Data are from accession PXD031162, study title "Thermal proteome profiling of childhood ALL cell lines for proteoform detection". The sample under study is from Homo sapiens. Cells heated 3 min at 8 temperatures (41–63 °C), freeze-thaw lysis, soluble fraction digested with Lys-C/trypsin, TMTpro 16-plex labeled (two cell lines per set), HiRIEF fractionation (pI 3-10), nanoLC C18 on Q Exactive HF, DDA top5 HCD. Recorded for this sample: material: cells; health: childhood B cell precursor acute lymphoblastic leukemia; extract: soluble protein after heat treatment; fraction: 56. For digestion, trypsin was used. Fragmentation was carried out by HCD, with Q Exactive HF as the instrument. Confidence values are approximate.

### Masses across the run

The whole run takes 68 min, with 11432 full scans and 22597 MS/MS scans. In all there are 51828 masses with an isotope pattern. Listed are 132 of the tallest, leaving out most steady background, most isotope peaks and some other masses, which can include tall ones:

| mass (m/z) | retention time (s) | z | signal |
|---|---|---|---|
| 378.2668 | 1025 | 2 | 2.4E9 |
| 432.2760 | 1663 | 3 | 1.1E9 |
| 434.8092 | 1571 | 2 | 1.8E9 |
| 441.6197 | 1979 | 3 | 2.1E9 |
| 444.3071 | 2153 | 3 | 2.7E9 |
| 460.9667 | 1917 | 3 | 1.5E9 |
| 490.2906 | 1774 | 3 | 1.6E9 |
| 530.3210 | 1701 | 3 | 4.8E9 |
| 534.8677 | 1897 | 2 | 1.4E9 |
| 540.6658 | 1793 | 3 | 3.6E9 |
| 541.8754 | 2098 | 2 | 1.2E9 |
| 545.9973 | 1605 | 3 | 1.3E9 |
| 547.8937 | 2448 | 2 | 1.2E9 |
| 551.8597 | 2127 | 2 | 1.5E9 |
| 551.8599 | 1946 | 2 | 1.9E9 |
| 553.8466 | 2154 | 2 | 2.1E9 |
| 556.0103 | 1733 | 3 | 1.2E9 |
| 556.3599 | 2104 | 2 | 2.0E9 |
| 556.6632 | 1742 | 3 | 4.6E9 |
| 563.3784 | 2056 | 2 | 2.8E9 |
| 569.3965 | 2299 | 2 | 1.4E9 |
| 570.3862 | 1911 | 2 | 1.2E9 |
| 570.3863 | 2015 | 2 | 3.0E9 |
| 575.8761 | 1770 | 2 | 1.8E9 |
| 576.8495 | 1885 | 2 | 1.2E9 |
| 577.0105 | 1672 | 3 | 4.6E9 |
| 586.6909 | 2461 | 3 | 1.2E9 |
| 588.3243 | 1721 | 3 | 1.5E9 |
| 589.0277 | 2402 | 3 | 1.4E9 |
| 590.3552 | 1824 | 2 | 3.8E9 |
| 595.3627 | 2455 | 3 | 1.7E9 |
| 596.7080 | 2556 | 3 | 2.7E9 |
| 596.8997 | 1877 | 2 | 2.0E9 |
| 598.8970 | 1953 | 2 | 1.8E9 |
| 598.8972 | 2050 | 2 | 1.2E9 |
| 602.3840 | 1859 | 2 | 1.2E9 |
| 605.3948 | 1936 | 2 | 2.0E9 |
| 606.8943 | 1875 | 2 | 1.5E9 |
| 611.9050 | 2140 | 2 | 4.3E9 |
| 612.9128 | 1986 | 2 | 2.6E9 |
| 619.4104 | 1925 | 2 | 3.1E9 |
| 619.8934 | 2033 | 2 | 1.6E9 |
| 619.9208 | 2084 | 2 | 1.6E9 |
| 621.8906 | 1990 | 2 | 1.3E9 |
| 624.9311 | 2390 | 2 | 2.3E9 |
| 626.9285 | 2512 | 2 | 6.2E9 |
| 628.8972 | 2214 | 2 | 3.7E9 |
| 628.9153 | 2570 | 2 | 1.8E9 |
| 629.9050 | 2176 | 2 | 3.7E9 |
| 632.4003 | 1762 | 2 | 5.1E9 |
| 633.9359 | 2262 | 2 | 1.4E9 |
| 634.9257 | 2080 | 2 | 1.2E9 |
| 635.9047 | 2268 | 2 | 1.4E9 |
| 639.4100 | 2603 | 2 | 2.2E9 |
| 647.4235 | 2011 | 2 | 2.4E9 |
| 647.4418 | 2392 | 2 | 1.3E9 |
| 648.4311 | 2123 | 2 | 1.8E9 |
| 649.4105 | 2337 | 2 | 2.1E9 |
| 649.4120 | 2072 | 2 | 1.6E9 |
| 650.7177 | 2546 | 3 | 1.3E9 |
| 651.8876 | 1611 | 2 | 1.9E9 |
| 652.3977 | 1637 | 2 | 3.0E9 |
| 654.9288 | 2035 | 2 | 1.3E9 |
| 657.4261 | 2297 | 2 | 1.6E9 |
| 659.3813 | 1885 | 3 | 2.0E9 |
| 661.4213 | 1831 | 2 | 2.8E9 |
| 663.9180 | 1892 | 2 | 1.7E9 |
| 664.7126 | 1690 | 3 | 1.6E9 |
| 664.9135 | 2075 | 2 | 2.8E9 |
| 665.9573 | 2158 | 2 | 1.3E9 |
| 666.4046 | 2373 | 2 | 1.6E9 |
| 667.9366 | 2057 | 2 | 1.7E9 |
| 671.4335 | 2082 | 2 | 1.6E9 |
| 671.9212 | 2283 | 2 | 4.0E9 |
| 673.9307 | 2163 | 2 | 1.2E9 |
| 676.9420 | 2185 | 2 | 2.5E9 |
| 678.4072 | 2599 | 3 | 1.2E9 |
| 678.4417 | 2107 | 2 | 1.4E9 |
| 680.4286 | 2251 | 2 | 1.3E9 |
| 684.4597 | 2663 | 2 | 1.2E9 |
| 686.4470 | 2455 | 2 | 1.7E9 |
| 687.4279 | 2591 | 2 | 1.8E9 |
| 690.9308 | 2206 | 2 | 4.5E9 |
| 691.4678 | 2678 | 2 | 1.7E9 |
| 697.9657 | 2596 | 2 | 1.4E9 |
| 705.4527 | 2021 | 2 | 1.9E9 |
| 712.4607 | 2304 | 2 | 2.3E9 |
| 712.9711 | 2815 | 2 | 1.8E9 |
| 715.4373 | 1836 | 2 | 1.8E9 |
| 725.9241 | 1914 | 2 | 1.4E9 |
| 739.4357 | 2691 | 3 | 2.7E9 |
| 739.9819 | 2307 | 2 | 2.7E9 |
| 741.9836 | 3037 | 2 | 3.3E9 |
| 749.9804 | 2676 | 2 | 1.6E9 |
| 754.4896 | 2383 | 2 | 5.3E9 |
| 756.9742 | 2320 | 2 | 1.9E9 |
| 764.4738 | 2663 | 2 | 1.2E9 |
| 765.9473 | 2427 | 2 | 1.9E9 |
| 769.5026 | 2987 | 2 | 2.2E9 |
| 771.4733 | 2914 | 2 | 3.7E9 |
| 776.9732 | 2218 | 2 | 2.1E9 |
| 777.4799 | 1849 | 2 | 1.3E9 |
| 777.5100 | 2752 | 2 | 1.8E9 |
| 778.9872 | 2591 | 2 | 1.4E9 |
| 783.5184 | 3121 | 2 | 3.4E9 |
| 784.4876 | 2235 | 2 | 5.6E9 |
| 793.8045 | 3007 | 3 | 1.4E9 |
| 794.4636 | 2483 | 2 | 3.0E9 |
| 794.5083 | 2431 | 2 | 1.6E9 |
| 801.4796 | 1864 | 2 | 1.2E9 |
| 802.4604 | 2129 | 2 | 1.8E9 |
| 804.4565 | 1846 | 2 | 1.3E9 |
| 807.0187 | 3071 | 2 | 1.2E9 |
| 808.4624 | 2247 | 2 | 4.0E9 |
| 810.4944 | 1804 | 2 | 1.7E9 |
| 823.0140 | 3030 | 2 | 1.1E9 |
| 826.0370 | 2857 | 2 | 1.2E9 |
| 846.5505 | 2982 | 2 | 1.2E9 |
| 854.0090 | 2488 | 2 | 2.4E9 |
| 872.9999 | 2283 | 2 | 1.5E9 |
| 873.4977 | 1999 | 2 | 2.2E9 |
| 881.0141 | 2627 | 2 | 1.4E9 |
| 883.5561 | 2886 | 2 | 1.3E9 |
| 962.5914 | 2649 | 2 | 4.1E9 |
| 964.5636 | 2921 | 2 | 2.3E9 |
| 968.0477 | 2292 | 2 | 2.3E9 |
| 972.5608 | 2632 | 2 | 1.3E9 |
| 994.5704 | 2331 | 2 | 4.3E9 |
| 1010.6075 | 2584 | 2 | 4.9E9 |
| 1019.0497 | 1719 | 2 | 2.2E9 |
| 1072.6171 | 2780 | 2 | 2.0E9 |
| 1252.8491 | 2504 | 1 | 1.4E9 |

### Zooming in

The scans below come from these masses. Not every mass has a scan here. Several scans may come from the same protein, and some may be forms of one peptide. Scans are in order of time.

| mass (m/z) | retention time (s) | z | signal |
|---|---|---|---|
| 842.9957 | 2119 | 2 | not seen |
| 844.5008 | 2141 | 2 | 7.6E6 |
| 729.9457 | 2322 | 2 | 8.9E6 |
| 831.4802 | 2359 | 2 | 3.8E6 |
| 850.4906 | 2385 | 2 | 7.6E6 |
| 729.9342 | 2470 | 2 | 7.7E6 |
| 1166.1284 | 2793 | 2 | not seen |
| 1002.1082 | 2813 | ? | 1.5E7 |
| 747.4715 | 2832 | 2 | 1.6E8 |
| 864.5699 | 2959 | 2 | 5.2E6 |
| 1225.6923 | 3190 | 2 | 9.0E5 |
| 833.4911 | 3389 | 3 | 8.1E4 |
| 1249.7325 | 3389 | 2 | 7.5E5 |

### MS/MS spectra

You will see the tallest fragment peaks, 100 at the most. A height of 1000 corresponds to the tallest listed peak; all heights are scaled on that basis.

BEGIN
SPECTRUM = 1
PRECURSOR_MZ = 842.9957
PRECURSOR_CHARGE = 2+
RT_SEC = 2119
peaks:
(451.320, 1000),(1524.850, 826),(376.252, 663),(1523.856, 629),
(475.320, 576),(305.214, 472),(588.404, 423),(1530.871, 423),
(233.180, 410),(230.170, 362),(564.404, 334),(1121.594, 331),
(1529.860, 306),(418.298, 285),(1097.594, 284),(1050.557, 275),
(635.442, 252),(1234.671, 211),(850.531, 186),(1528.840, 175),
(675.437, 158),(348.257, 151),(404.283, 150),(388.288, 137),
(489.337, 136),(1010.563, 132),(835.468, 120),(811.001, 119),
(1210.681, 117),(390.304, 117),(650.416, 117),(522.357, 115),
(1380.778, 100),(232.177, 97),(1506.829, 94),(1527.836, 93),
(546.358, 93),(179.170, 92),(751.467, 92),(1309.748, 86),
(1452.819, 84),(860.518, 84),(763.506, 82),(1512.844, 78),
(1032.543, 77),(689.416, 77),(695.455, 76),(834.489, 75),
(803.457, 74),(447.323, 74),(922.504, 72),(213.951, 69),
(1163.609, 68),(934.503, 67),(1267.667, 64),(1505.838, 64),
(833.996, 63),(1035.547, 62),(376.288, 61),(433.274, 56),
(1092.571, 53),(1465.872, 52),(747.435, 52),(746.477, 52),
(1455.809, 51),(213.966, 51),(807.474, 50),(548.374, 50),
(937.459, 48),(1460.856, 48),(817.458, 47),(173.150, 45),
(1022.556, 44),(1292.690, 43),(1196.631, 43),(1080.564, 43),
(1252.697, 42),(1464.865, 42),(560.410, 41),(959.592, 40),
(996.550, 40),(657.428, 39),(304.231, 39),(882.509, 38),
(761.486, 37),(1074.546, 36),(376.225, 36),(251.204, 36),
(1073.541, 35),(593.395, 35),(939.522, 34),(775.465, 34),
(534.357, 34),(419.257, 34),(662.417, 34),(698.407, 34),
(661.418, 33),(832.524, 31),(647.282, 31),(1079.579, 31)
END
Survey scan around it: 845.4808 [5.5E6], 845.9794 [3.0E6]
Labelled peaks:
- 451.32: y1
- 376.25: b1
- 475.32: b2
- 305.21: tag ion
- 588.40: b3
- 564.40: y2
- 1121.59: b8
- 1097.59: y7
- 1050.56: b7
- 635.44: y3
- 1234.67: b9
- 850.53: y5
- 675.44: b4
- 348.26: a1
- 1010.56: y6
- 835.47: b5
- 1210.68: y8
- 1309.75: y9
- 763.51: y4
- 1032.54: b7-H2O
- 834.49: precursor-NH3++
- 447.32: a2
- 922.50: b6
- 834.00: precursor-H2O++
- 746.48: y4-NH3
- 807.47: a5
- 817.46: b5-H2O
- 1080.56: y7-NH3
- 560.41: a3
- 657.43: b4-H2O
- 832.52: y5-H2O
- 1079.58: y7-H2O
ID: (+304.21)-AVLSC(+57.02)SQALK(+304.21)
Reliability: 0.99
Close rivals: -
Source protein: Superkiller complex protein 3 (SKIC3, Q6PGP7)

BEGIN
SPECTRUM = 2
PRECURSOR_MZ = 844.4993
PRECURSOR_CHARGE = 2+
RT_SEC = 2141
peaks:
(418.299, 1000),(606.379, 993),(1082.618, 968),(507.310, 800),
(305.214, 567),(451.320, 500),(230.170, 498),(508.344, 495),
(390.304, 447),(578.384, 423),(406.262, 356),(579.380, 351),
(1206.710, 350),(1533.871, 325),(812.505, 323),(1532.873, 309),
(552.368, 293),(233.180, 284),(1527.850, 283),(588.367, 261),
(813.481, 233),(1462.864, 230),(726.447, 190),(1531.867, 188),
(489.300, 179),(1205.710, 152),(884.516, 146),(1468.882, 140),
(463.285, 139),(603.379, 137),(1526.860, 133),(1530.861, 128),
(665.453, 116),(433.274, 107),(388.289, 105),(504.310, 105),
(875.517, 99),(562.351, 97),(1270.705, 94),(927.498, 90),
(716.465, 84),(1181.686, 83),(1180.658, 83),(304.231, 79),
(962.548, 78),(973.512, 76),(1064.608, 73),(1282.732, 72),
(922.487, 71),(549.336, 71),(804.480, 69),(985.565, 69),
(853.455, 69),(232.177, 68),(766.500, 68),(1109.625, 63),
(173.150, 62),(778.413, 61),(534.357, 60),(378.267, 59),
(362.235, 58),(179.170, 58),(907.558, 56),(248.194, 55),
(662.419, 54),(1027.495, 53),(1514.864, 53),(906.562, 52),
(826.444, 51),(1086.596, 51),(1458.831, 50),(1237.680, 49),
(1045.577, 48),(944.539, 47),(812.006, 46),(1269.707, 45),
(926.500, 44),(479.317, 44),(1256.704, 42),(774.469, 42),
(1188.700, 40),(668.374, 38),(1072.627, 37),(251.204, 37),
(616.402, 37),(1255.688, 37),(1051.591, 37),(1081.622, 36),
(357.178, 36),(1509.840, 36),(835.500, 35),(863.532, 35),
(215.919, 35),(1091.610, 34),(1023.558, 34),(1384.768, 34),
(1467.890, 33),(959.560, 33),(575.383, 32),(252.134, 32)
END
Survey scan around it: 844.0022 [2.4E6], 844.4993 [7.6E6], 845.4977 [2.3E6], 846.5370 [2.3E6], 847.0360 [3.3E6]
Labelled peaks:
- 606.38: b3
- 1082.62: y8
- 507.31: b2
- 305.21: tag ion
- 451.32: y1
- 508.34: y2
- 578.38: a3
- 406.26: b1
- 579.38: y3
- 588.37: b3-H2O
- 813.48: y5
- 726.45: y4
- 489.30: b2-H2O
- 884.52: y6
- 875.52: b6
- 562.35: y3-NH3
- 1181.69: y9
- 1180.66: b9
- 962.55: b7
- 1064.61: y8-H2O
- 1282.73: y10
- 804.48: b5
- 985.57: y7
- 1109.63: b8
- 378.27: a1
- 1237.68: b10
- 944.54: b7-H2O
- 479.32: a2
- 1081.62: a8
- 357.18: int PTAS
- 835.50: precursor-H2O++
- 1091.61: b8-H2O
ID: (+304.21)-TTVPTASFAGK(+304.21)
Reliability: 0.99
Close rivals: -
Source protein: Protein MIX23 (MIX23, Q4VC31)

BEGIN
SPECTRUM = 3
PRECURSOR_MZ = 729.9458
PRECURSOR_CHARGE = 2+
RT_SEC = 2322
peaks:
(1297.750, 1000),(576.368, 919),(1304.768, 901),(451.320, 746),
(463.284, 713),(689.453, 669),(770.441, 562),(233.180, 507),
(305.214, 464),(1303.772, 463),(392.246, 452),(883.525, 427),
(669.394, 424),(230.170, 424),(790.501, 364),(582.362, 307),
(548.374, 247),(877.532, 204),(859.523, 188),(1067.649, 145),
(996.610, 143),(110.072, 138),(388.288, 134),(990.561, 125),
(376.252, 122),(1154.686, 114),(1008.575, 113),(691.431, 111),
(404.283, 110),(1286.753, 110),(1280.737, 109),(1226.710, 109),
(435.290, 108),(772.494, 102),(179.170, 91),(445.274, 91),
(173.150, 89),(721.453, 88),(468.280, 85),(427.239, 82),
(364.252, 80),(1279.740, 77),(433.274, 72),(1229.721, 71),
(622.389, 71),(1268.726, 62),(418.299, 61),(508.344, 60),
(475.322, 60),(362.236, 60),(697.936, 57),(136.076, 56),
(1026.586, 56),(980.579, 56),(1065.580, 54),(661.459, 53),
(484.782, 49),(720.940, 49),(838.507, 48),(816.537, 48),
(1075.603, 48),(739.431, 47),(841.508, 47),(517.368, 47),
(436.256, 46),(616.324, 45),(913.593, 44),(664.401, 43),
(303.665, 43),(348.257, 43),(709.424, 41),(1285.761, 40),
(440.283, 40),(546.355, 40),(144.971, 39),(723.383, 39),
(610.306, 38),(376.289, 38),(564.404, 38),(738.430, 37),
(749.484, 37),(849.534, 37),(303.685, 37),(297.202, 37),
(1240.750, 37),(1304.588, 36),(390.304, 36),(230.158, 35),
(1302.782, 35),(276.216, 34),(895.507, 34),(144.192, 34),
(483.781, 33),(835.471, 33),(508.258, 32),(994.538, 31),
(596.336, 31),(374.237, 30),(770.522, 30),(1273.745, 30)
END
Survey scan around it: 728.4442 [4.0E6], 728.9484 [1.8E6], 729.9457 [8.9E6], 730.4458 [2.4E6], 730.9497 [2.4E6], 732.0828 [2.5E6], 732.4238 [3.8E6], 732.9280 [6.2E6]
Labelled peaks:
- 576.37: b3
- 451.32: y1
- 463.28: b2
- 689.45: b4
- 770.44: y4
- 305.21: tag ion
- 392.25: b1
- 883.53: y5
- 669.39: y3
- 790.50: b5
- 582.36: y2
- 548.37: a3
- 877.53: b6
- 859.52: b6-H2O
- 1067.65: y7
- 996.61: y6
- 990.56: b7-H2O
- 1008.58: b7
- 435.29: a2
- 772.49: b5-H2O
- 445.27: b2-H2O
- 364.25: a1
- 980.58: a7
- 661.46: a4
- 720.94: precursor-H2O++
- 849.53: a6
ID: (+304.21)-SAILTSMK(+304.21)
Reliability: 0.99
Close rivals: -
Source protein: Serine/threonine-protein kinase SMG1 (SMG1, Q96Q15)

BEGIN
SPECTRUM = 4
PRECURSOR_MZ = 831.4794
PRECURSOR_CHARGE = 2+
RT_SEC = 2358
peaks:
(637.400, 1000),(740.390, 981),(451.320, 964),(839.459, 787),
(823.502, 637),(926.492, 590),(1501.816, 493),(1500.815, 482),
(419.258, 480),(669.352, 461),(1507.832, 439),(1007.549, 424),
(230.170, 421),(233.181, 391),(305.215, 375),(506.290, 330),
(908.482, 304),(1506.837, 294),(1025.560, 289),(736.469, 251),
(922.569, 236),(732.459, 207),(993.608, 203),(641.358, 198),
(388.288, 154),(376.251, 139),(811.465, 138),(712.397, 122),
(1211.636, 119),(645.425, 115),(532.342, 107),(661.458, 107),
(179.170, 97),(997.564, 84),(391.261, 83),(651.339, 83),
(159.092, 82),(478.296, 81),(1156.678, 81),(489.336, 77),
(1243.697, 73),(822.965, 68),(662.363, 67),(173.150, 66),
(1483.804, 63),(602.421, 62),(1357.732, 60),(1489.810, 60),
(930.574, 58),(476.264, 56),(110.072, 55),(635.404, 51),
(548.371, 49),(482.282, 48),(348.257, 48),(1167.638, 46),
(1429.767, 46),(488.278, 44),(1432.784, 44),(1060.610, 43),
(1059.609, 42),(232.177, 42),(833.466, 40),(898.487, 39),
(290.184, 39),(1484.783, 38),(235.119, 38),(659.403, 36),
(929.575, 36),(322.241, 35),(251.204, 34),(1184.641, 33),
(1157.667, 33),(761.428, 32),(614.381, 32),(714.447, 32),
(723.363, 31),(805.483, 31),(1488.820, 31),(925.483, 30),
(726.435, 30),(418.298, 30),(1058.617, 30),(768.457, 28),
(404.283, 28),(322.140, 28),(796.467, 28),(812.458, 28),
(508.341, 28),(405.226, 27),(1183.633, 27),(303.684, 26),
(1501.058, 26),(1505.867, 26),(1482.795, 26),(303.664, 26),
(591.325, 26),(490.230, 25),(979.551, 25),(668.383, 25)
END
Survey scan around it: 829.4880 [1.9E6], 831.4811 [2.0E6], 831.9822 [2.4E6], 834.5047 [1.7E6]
Labelled peaks:
- 637.40: y2
- 740.39: b4
- 451.32: y1
- 839.46: b5
- 823.50: y4
- 926.49: b6
- 419.26: b1
- 669.35: b3
- 1007.55: b7-H2O
- 305.22: tag ion
- 506.29: b2
- 908.48: b6-H2O
- 1025.56: b7
- 736.47: y3
- 922.57: y5
- 993.61: y6
- 641.36: a3
- 811.47: a5
- 712.40: a4
- 1211.64: b8
- 997.56: a7
- 391.26: a1
- 651.34: b3-H2O
- 159.09: imm(W)
- 478.30: a2
- 1156.68: y7
- 1243.70: y8
- 822.97: precursor-NH3++
- 488.28: b2-H2O
- 723.36: b4-NH3
- 805.48: y4-H2O
- 322.14: int SYA
ID: (+304.21)-NSYAVSVWK(+304.21)
Reliability: 0.99
Close rivals: -
Source protein: Serine/threonine-protein kinase SMG1 (SMG1, Q96Q15)

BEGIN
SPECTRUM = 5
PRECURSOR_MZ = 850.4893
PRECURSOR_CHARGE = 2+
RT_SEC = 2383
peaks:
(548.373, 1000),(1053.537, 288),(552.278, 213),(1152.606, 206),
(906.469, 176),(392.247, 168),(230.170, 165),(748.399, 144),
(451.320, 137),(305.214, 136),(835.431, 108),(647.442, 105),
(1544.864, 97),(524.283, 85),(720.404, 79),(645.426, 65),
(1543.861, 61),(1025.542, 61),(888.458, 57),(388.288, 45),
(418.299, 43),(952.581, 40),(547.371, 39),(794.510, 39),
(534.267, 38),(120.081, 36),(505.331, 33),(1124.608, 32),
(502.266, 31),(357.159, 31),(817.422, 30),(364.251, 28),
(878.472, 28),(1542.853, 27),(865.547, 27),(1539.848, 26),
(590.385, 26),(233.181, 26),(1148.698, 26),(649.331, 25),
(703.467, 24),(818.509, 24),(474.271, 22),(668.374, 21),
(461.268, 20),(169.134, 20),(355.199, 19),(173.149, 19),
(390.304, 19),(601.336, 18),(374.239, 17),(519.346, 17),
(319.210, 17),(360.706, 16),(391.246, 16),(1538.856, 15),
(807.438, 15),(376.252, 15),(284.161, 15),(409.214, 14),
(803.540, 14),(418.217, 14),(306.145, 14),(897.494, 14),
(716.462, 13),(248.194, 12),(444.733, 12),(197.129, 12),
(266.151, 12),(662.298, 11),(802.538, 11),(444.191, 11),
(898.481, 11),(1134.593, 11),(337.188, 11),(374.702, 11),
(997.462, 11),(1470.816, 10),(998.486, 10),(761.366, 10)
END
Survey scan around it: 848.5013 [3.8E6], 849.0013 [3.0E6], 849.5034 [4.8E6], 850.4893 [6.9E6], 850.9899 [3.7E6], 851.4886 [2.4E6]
Labelled peaks:
- 548.37: y2
- 1053.54: b7
- 552.28: b2
- 1152.61: b8
- 906.47: b6
- 392.25: b1
- 748.40: b4
- 451.32: y1
- 305.21: tag ion
- 835.43: b5
- 647.44: y3
- 524.28: a2
- 720.40: a4
- 1025.54: a7
- 888.46: b6-H2O
- 952.58: y6
- 794.51: y4
- 534.27: b2-H2O
- 120.08: imm(F)
- 1124.61: a8
- 502.27: int PVSAF
- 357.16: int C(+57.02)PV
- 817.42: b5-H2O
- 364.25: a1
- 878.47: a6
- 865.55: y5
- 1148.70: y8
- 649.33: b3
- 169.13: int PV-CO
- 355.20: int PVSA
- 601.34: int PVSAFV
- 807.44: a5
- 284.16: int PVS
- 306.15: int SAF
- 197.13: int PV
- 266.15: int PVS-H2O
- 444.19: int C(+57.02)PVS
- 1134.59: b8-H2O
ID: (+304.21)-SC(+57.02)PVSAFVPK(+304.21)
Reliability: 0.99
Close rivals: -
Source protein: Oxaloacetate tautomerase FAHD1, mitochondrial (FAHD1, Q6P587)

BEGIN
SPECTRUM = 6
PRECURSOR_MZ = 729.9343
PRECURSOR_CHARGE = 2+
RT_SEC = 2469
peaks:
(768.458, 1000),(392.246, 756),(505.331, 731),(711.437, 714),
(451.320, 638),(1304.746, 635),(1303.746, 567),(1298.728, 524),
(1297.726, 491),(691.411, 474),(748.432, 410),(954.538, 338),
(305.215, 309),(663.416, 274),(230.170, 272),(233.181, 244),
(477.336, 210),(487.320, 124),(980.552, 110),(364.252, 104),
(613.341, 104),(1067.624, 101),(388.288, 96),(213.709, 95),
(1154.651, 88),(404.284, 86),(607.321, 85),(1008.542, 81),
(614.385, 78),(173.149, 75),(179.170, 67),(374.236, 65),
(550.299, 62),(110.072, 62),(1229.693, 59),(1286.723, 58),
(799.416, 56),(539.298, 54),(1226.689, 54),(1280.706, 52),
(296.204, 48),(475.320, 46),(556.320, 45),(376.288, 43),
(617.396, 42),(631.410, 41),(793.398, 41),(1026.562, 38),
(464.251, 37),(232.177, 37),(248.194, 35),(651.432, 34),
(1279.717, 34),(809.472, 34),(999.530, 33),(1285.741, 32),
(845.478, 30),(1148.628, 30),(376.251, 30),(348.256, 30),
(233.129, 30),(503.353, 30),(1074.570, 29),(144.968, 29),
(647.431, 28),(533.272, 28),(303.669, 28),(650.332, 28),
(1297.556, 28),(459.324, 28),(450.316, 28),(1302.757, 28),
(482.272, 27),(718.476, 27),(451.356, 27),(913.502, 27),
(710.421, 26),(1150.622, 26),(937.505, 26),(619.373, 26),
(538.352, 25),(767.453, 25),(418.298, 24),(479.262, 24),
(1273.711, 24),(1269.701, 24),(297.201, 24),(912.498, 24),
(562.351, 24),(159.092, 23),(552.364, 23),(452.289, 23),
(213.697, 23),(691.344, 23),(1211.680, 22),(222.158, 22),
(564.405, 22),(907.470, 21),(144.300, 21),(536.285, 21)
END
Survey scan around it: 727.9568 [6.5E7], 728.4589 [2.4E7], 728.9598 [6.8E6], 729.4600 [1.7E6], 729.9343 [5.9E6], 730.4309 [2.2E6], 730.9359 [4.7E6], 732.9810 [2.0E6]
Labelled peaks:
- 768.46: y4
- 392.25: b1
- 505.33: b2
- 711.44: y3
- 451.32: y1
- 691.41: b3
- 748.43: b4
- 954.54: y5
- 305.22: tag ion
- 663.42: a3
- 477.34: a2
- 487.32: b2-H2O
- 980.55: a6
- 364.25: a1
- 1067.62: y6
- 1008.54: b6
- 614.39: y2
- 845.48: b5
- 937.51: y5-NH3
- 159.09: imm(W)
ID: (+304.21)-SLWGPYK(+304.21)
Reliability: 0.99
Close rivals: -
Source protein: Nuclear pore complex protein Nup205 (NUP205, Q92621)

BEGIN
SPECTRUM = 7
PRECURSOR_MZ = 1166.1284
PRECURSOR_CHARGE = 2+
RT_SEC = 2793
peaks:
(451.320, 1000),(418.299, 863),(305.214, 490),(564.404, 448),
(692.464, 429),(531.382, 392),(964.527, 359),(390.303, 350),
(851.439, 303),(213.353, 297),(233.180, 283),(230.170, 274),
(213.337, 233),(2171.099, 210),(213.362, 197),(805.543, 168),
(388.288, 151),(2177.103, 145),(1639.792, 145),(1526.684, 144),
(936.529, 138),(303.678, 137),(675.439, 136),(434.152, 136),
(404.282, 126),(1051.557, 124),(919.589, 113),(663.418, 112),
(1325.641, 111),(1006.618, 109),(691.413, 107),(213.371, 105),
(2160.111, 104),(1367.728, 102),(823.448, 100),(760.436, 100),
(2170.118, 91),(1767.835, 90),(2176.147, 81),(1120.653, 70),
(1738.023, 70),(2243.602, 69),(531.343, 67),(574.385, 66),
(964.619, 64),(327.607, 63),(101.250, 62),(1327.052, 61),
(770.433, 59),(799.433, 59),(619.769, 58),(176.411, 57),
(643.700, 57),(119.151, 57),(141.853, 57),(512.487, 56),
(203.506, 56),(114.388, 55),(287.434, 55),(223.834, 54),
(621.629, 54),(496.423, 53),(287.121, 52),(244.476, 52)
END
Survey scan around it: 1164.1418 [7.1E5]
Labelled peaks:
- 451.32: y1
- 418.30: b1
- 305.21: tag ion
- 564.40: y2
- 692.46: y3
- 531.38: b2
- 964.53: b5
- 390.30: a1
- 851.44: b4
- 805.54: y4
- 1639.79: b11
- 936.53: a5
- 675.44: y3-NH3
- 434.15: int LC(+57.02)C(+57.02)
- 1051.56: b6
- 919.59: y5
- 663.42: a3
- 1325.64: b8
- 1006.62: y6
- 691.41: b3
- 1367.73: y9
- 823.45: a4
- 1767.84: b12
- 1120.65: y7
ID: (+304.21)-ILC(+57.02)C(+57.02)ISC(+57.02)NSNIQIK(+304.21)
Reliability: 0.99
Close rivals: -
Source protein: Nuclear pore complex protein Nup205 (NUP205, Q92621)

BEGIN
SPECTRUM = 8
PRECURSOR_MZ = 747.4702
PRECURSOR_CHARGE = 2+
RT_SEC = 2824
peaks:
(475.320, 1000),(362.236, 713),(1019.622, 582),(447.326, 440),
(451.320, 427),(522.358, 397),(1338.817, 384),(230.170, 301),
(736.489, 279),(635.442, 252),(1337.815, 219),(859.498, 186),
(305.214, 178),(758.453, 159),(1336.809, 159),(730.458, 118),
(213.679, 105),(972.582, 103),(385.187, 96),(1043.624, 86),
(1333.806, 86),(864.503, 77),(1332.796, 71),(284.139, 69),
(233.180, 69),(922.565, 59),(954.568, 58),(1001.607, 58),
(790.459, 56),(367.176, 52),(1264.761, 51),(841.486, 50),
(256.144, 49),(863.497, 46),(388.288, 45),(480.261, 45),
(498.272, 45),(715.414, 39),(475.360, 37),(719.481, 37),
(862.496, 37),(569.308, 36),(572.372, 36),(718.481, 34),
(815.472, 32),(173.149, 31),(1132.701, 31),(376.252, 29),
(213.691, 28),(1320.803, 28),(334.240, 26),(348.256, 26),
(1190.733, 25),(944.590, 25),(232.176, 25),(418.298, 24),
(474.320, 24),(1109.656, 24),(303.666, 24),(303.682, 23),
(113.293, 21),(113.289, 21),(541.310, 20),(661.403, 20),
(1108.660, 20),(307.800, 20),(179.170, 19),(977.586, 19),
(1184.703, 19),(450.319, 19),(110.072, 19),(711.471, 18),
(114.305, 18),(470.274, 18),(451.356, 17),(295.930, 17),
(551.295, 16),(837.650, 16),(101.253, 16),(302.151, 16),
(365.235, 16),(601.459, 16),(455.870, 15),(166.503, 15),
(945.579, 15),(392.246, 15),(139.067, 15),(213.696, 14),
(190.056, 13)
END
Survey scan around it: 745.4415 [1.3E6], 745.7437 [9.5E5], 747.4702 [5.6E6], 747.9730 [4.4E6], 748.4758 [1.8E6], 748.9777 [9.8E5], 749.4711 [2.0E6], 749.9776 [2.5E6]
Labelled peaks:
- 475.32: b2
- 362.24: b1
- 1019.62: y6
- 447.33: a2
- 451.32: y1
- 522.36: y2
- 736.49: y4
- 635.44: y3
- 859.50: b5
- 305.21: tag ion
- 758.45: b4
- 730.46: a4
- 972.58: b6
- 385.19: int PWT
- 1043.62: b7
- 284.14: int PW
- 922.57: y5
- 954.57: b6-H2O
- 1001.61: y6-H2O
- 367.18: int PWT-H2O
- 841.49: b5-H2O
- 256.14: int PW-CO
- 498.27: int LPWT
- 569.31: int PWTLA
- 572.37: b3
- 718.48: y4-H2O
- 1132.70: y7
- 334.24: a1
- 944.59: a6
ID: (+304.21)-GLPWTLAK(+304.21)
Reliability: 0.99
Close rivals: -
Source protein: Oxaloacetate tautomerase FAHD1, mitochondrial (FAHD1, Q6P587)

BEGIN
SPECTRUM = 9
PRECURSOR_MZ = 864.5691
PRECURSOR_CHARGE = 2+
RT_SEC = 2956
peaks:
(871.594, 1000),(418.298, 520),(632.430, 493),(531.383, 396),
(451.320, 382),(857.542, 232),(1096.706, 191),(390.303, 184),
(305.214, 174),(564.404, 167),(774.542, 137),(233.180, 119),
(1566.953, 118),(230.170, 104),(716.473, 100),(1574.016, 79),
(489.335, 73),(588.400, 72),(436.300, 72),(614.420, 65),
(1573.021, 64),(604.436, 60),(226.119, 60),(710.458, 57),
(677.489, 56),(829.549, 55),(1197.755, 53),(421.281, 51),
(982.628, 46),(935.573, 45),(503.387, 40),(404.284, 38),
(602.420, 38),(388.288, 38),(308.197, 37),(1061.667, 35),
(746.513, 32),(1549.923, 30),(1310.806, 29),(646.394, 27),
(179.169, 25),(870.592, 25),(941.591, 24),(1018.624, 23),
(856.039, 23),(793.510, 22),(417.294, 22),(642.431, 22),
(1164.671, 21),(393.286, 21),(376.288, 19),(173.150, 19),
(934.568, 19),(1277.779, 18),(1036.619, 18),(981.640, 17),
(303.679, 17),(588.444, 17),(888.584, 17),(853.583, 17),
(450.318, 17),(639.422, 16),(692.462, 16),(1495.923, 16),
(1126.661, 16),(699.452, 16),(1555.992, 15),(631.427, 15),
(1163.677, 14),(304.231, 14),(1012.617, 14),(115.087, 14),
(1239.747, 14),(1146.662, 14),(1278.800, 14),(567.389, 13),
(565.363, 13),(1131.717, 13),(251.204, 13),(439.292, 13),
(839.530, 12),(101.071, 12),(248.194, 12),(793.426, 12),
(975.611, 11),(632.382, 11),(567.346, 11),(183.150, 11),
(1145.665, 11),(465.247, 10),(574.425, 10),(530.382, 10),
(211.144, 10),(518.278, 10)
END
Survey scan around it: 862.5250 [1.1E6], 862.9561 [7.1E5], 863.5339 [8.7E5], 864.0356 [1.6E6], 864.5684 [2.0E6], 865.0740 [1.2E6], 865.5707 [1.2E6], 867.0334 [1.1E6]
Labelled peaks:
- 871.59: y5
- 418.30: b1
- 632.43: b3
- 531.38: b2
- 451.32: y1
- 857.54: b5
- 1096.71: y7
- 390.30: a1
- 305.21: tag ion
- 564.40: y2
- 774.54: y4
- 436.30: y5++
- 614.42: b3-H2O
- 604.44: a3
- 226.12: int PQ
- 677.49: y3
- 829.55: a5
- 1197.76: y8
- 421.28: int PPLL
- 982.63: y6-NH3
- 503.39: a2
- 308.20: int PPL
- 646.39: int PQPPLL
- 839.53: b5-H2O
- 101.07: imm(Q)
- 183.15: int PL-CO
- 211.14: int PL
ID: (+304.21)-LLTPQPPLLK(+304.21)
Reliability: 0.99
Close rivals: -
Source protein: Nuclear pore complex protein Nup205 (NUP205, Q92621)

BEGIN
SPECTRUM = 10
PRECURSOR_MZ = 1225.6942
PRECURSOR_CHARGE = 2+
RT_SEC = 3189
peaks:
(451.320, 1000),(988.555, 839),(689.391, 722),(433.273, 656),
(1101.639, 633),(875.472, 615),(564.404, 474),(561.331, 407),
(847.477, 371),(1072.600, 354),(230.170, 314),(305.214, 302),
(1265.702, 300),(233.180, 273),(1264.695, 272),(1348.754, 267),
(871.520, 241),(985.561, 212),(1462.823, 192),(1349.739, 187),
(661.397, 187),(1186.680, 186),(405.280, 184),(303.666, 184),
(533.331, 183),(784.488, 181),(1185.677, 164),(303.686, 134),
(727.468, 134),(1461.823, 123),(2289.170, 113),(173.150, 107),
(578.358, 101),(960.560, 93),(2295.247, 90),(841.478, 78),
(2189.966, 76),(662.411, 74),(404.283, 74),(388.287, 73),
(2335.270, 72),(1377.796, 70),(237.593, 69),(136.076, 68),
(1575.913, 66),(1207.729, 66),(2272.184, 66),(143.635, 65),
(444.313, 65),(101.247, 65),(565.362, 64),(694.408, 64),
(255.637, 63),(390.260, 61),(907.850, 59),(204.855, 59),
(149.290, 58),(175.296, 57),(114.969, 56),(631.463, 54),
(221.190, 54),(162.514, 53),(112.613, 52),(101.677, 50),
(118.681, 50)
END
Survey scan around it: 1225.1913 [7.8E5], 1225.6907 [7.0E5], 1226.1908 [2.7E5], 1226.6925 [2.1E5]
Labelled peaks:
- 451.32: y1
- 988.56: b5
- 689.39: b3
- 433.27: b1
- 1101.64: b6
- 875.47: b4
- 564.40: y2
- 561.33: b2
- 847.48: a4
- 1072.60: y7
- 305.21: tag ion
- 1265.70: b7 M+1
- 1264.70: b7
- 1348.75: y9
- 871.52: y5
- 985.56: y6
- 1462.82: y10 M+1
- 661.40: a3
- 1186.68: y8 M+1
- 405.28: a1
- 533.33: a2
- 784.49: y4
- 1185.68: y8
- 727.47: y3
- 1461.82: y10
- 960.56: a5
- 1377.80: b8
- 136.08: imm(Y)
ID: (+304.21)-QQQWLLYLSNSGYLK(+304.21) isolated at M+1
Reliability: 0.99
Close rivals: -
Source protein: Nuclear pore complex protein Nup205 (NUP205, Q92621)

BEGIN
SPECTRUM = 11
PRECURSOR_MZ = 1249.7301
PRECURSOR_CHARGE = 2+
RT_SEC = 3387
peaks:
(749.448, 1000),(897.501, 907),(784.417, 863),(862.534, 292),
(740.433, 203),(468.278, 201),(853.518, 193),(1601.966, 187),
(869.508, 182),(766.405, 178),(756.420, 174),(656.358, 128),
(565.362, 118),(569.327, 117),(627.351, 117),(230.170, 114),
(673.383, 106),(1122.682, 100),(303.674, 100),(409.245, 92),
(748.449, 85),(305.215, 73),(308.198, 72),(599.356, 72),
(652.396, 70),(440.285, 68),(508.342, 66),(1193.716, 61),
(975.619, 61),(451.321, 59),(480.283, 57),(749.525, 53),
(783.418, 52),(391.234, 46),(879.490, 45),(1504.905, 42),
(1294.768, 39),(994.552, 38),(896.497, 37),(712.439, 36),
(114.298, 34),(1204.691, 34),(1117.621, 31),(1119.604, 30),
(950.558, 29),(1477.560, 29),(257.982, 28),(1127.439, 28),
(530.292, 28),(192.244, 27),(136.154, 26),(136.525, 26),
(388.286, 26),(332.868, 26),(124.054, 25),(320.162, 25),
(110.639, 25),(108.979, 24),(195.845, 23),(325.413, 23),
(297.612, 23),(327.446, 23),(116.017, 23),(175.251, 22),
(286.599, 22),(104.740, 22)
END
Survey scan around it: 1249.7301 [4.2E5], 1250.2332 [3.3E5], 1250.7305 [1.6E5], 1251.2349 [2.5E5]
Labelled peaks:
- 749.45: y5
- 897.50: b5
- 784.42: b4
- 862.53: y6
- 468.28: b1
- 1601.97: y13
- 869.51: a5
- 766.41: b4-H2O
- 756.42: a4
- 656.36: b3
- 565.36: y3
- 569.33: b2
- 627.35: int PPLTAF
- 1122.68: y8
- 409.25: int PPLT
- 305.22: tag ion
- 308.20: int LPP
- 652.40: y4
- 440.29: a1
- 508.34: y2
- 1193.72: y9
- 975.62: y7
- 451.32: y1
- 480.28: int PPLTA
- 879.49: b5-H2O
- 1504.91: y12
- 1294.77: y10
- 994.55: b6
- 1204.69: b8
- 320.16: int TAF
ID: (+304.21)-YTSQLPPLTAFILPSGGK(+304.21)
Reliability: 0.99
Close rivals: -
Source protein: Corrinoid adenosyltransferase MMAB (MMAB, Q96EY8)

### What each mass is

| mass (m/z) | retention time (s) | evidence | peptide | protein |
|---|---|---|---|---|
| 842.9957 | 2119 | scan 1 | (+304.21)-AVLSC(+57.02)SQALK(+304.21) | SKIC3 |
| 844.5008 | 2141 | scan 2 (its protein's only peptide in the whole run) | (+304.21)-TTVPTASFAGK(+304.21) | MIX23 (rests on one peptide) |
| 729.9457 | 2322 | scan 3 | (+304.21)-SAILTSMK(+304.21) | SMG1 |
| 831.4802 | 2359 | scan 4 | (+304.21)-NSYAVSVWK(+304.21) | SMG1 |
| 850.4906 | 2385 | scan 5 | (+304.21)-SC(+57.02)PVSAFVPK(+304.21) | FAHD1 |
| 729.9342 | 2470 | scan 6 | (+304.21)-SLWGPYK(+304.21) | NUP205 |
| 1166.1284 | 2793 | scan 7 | (+304.21)-ILC(+57.02)C(+57.02)ISC(+57.02)NSNIQIK(+304.21) | NUP205 |
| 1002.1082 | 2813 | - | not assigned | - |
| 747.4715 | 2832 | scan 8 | (+304.21)-GLPWTLAK(+304.21) | FAHD1 |
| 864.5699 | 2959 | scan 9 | (+304.21)-LLTPQPPLLK(+304.21) | NUP205 |
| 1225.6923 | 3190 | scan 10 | (+304.21)-QQQWLLYLSNSGYLK(+304.21) isolated at M+1 | NUP205 |
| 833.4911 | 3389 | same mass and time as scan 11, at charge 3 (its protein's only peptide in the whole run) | (+304.21)-YTSQLPPLTAFILPSGGK(+304.21) | MMAB (rests on one peptide) |
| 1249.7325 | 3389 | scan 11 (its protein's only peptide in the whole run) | (+304.21)-YTSQLPPLTAFILPSGGK(+304.21) | MMAB (rests on one peptide) |

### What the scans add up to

- Scans 3 and 4: 2 peptides of Serine/threonine-protein kinase SMG1 (SMG1, Q96Q15). These scans cover residues 3223-3230 and 3606-3614 of its 3661 residues.
- Scans 5 and 8: 2 peptides of Oxaloacetate tautomerase FAHD1, mitochondrial (FAHD1, Q6P587). These scans cover residues 113-120 and 125-134 of its 221 residues.
- Scans 6, 7, 9 and 10: 4 peptides of Nuclear pore complex protein Nup205 (NUP205, Q92621). These scans cover residues 12-18, 919-932, 1509-1523 and 1539-1548 of its 2012 residues.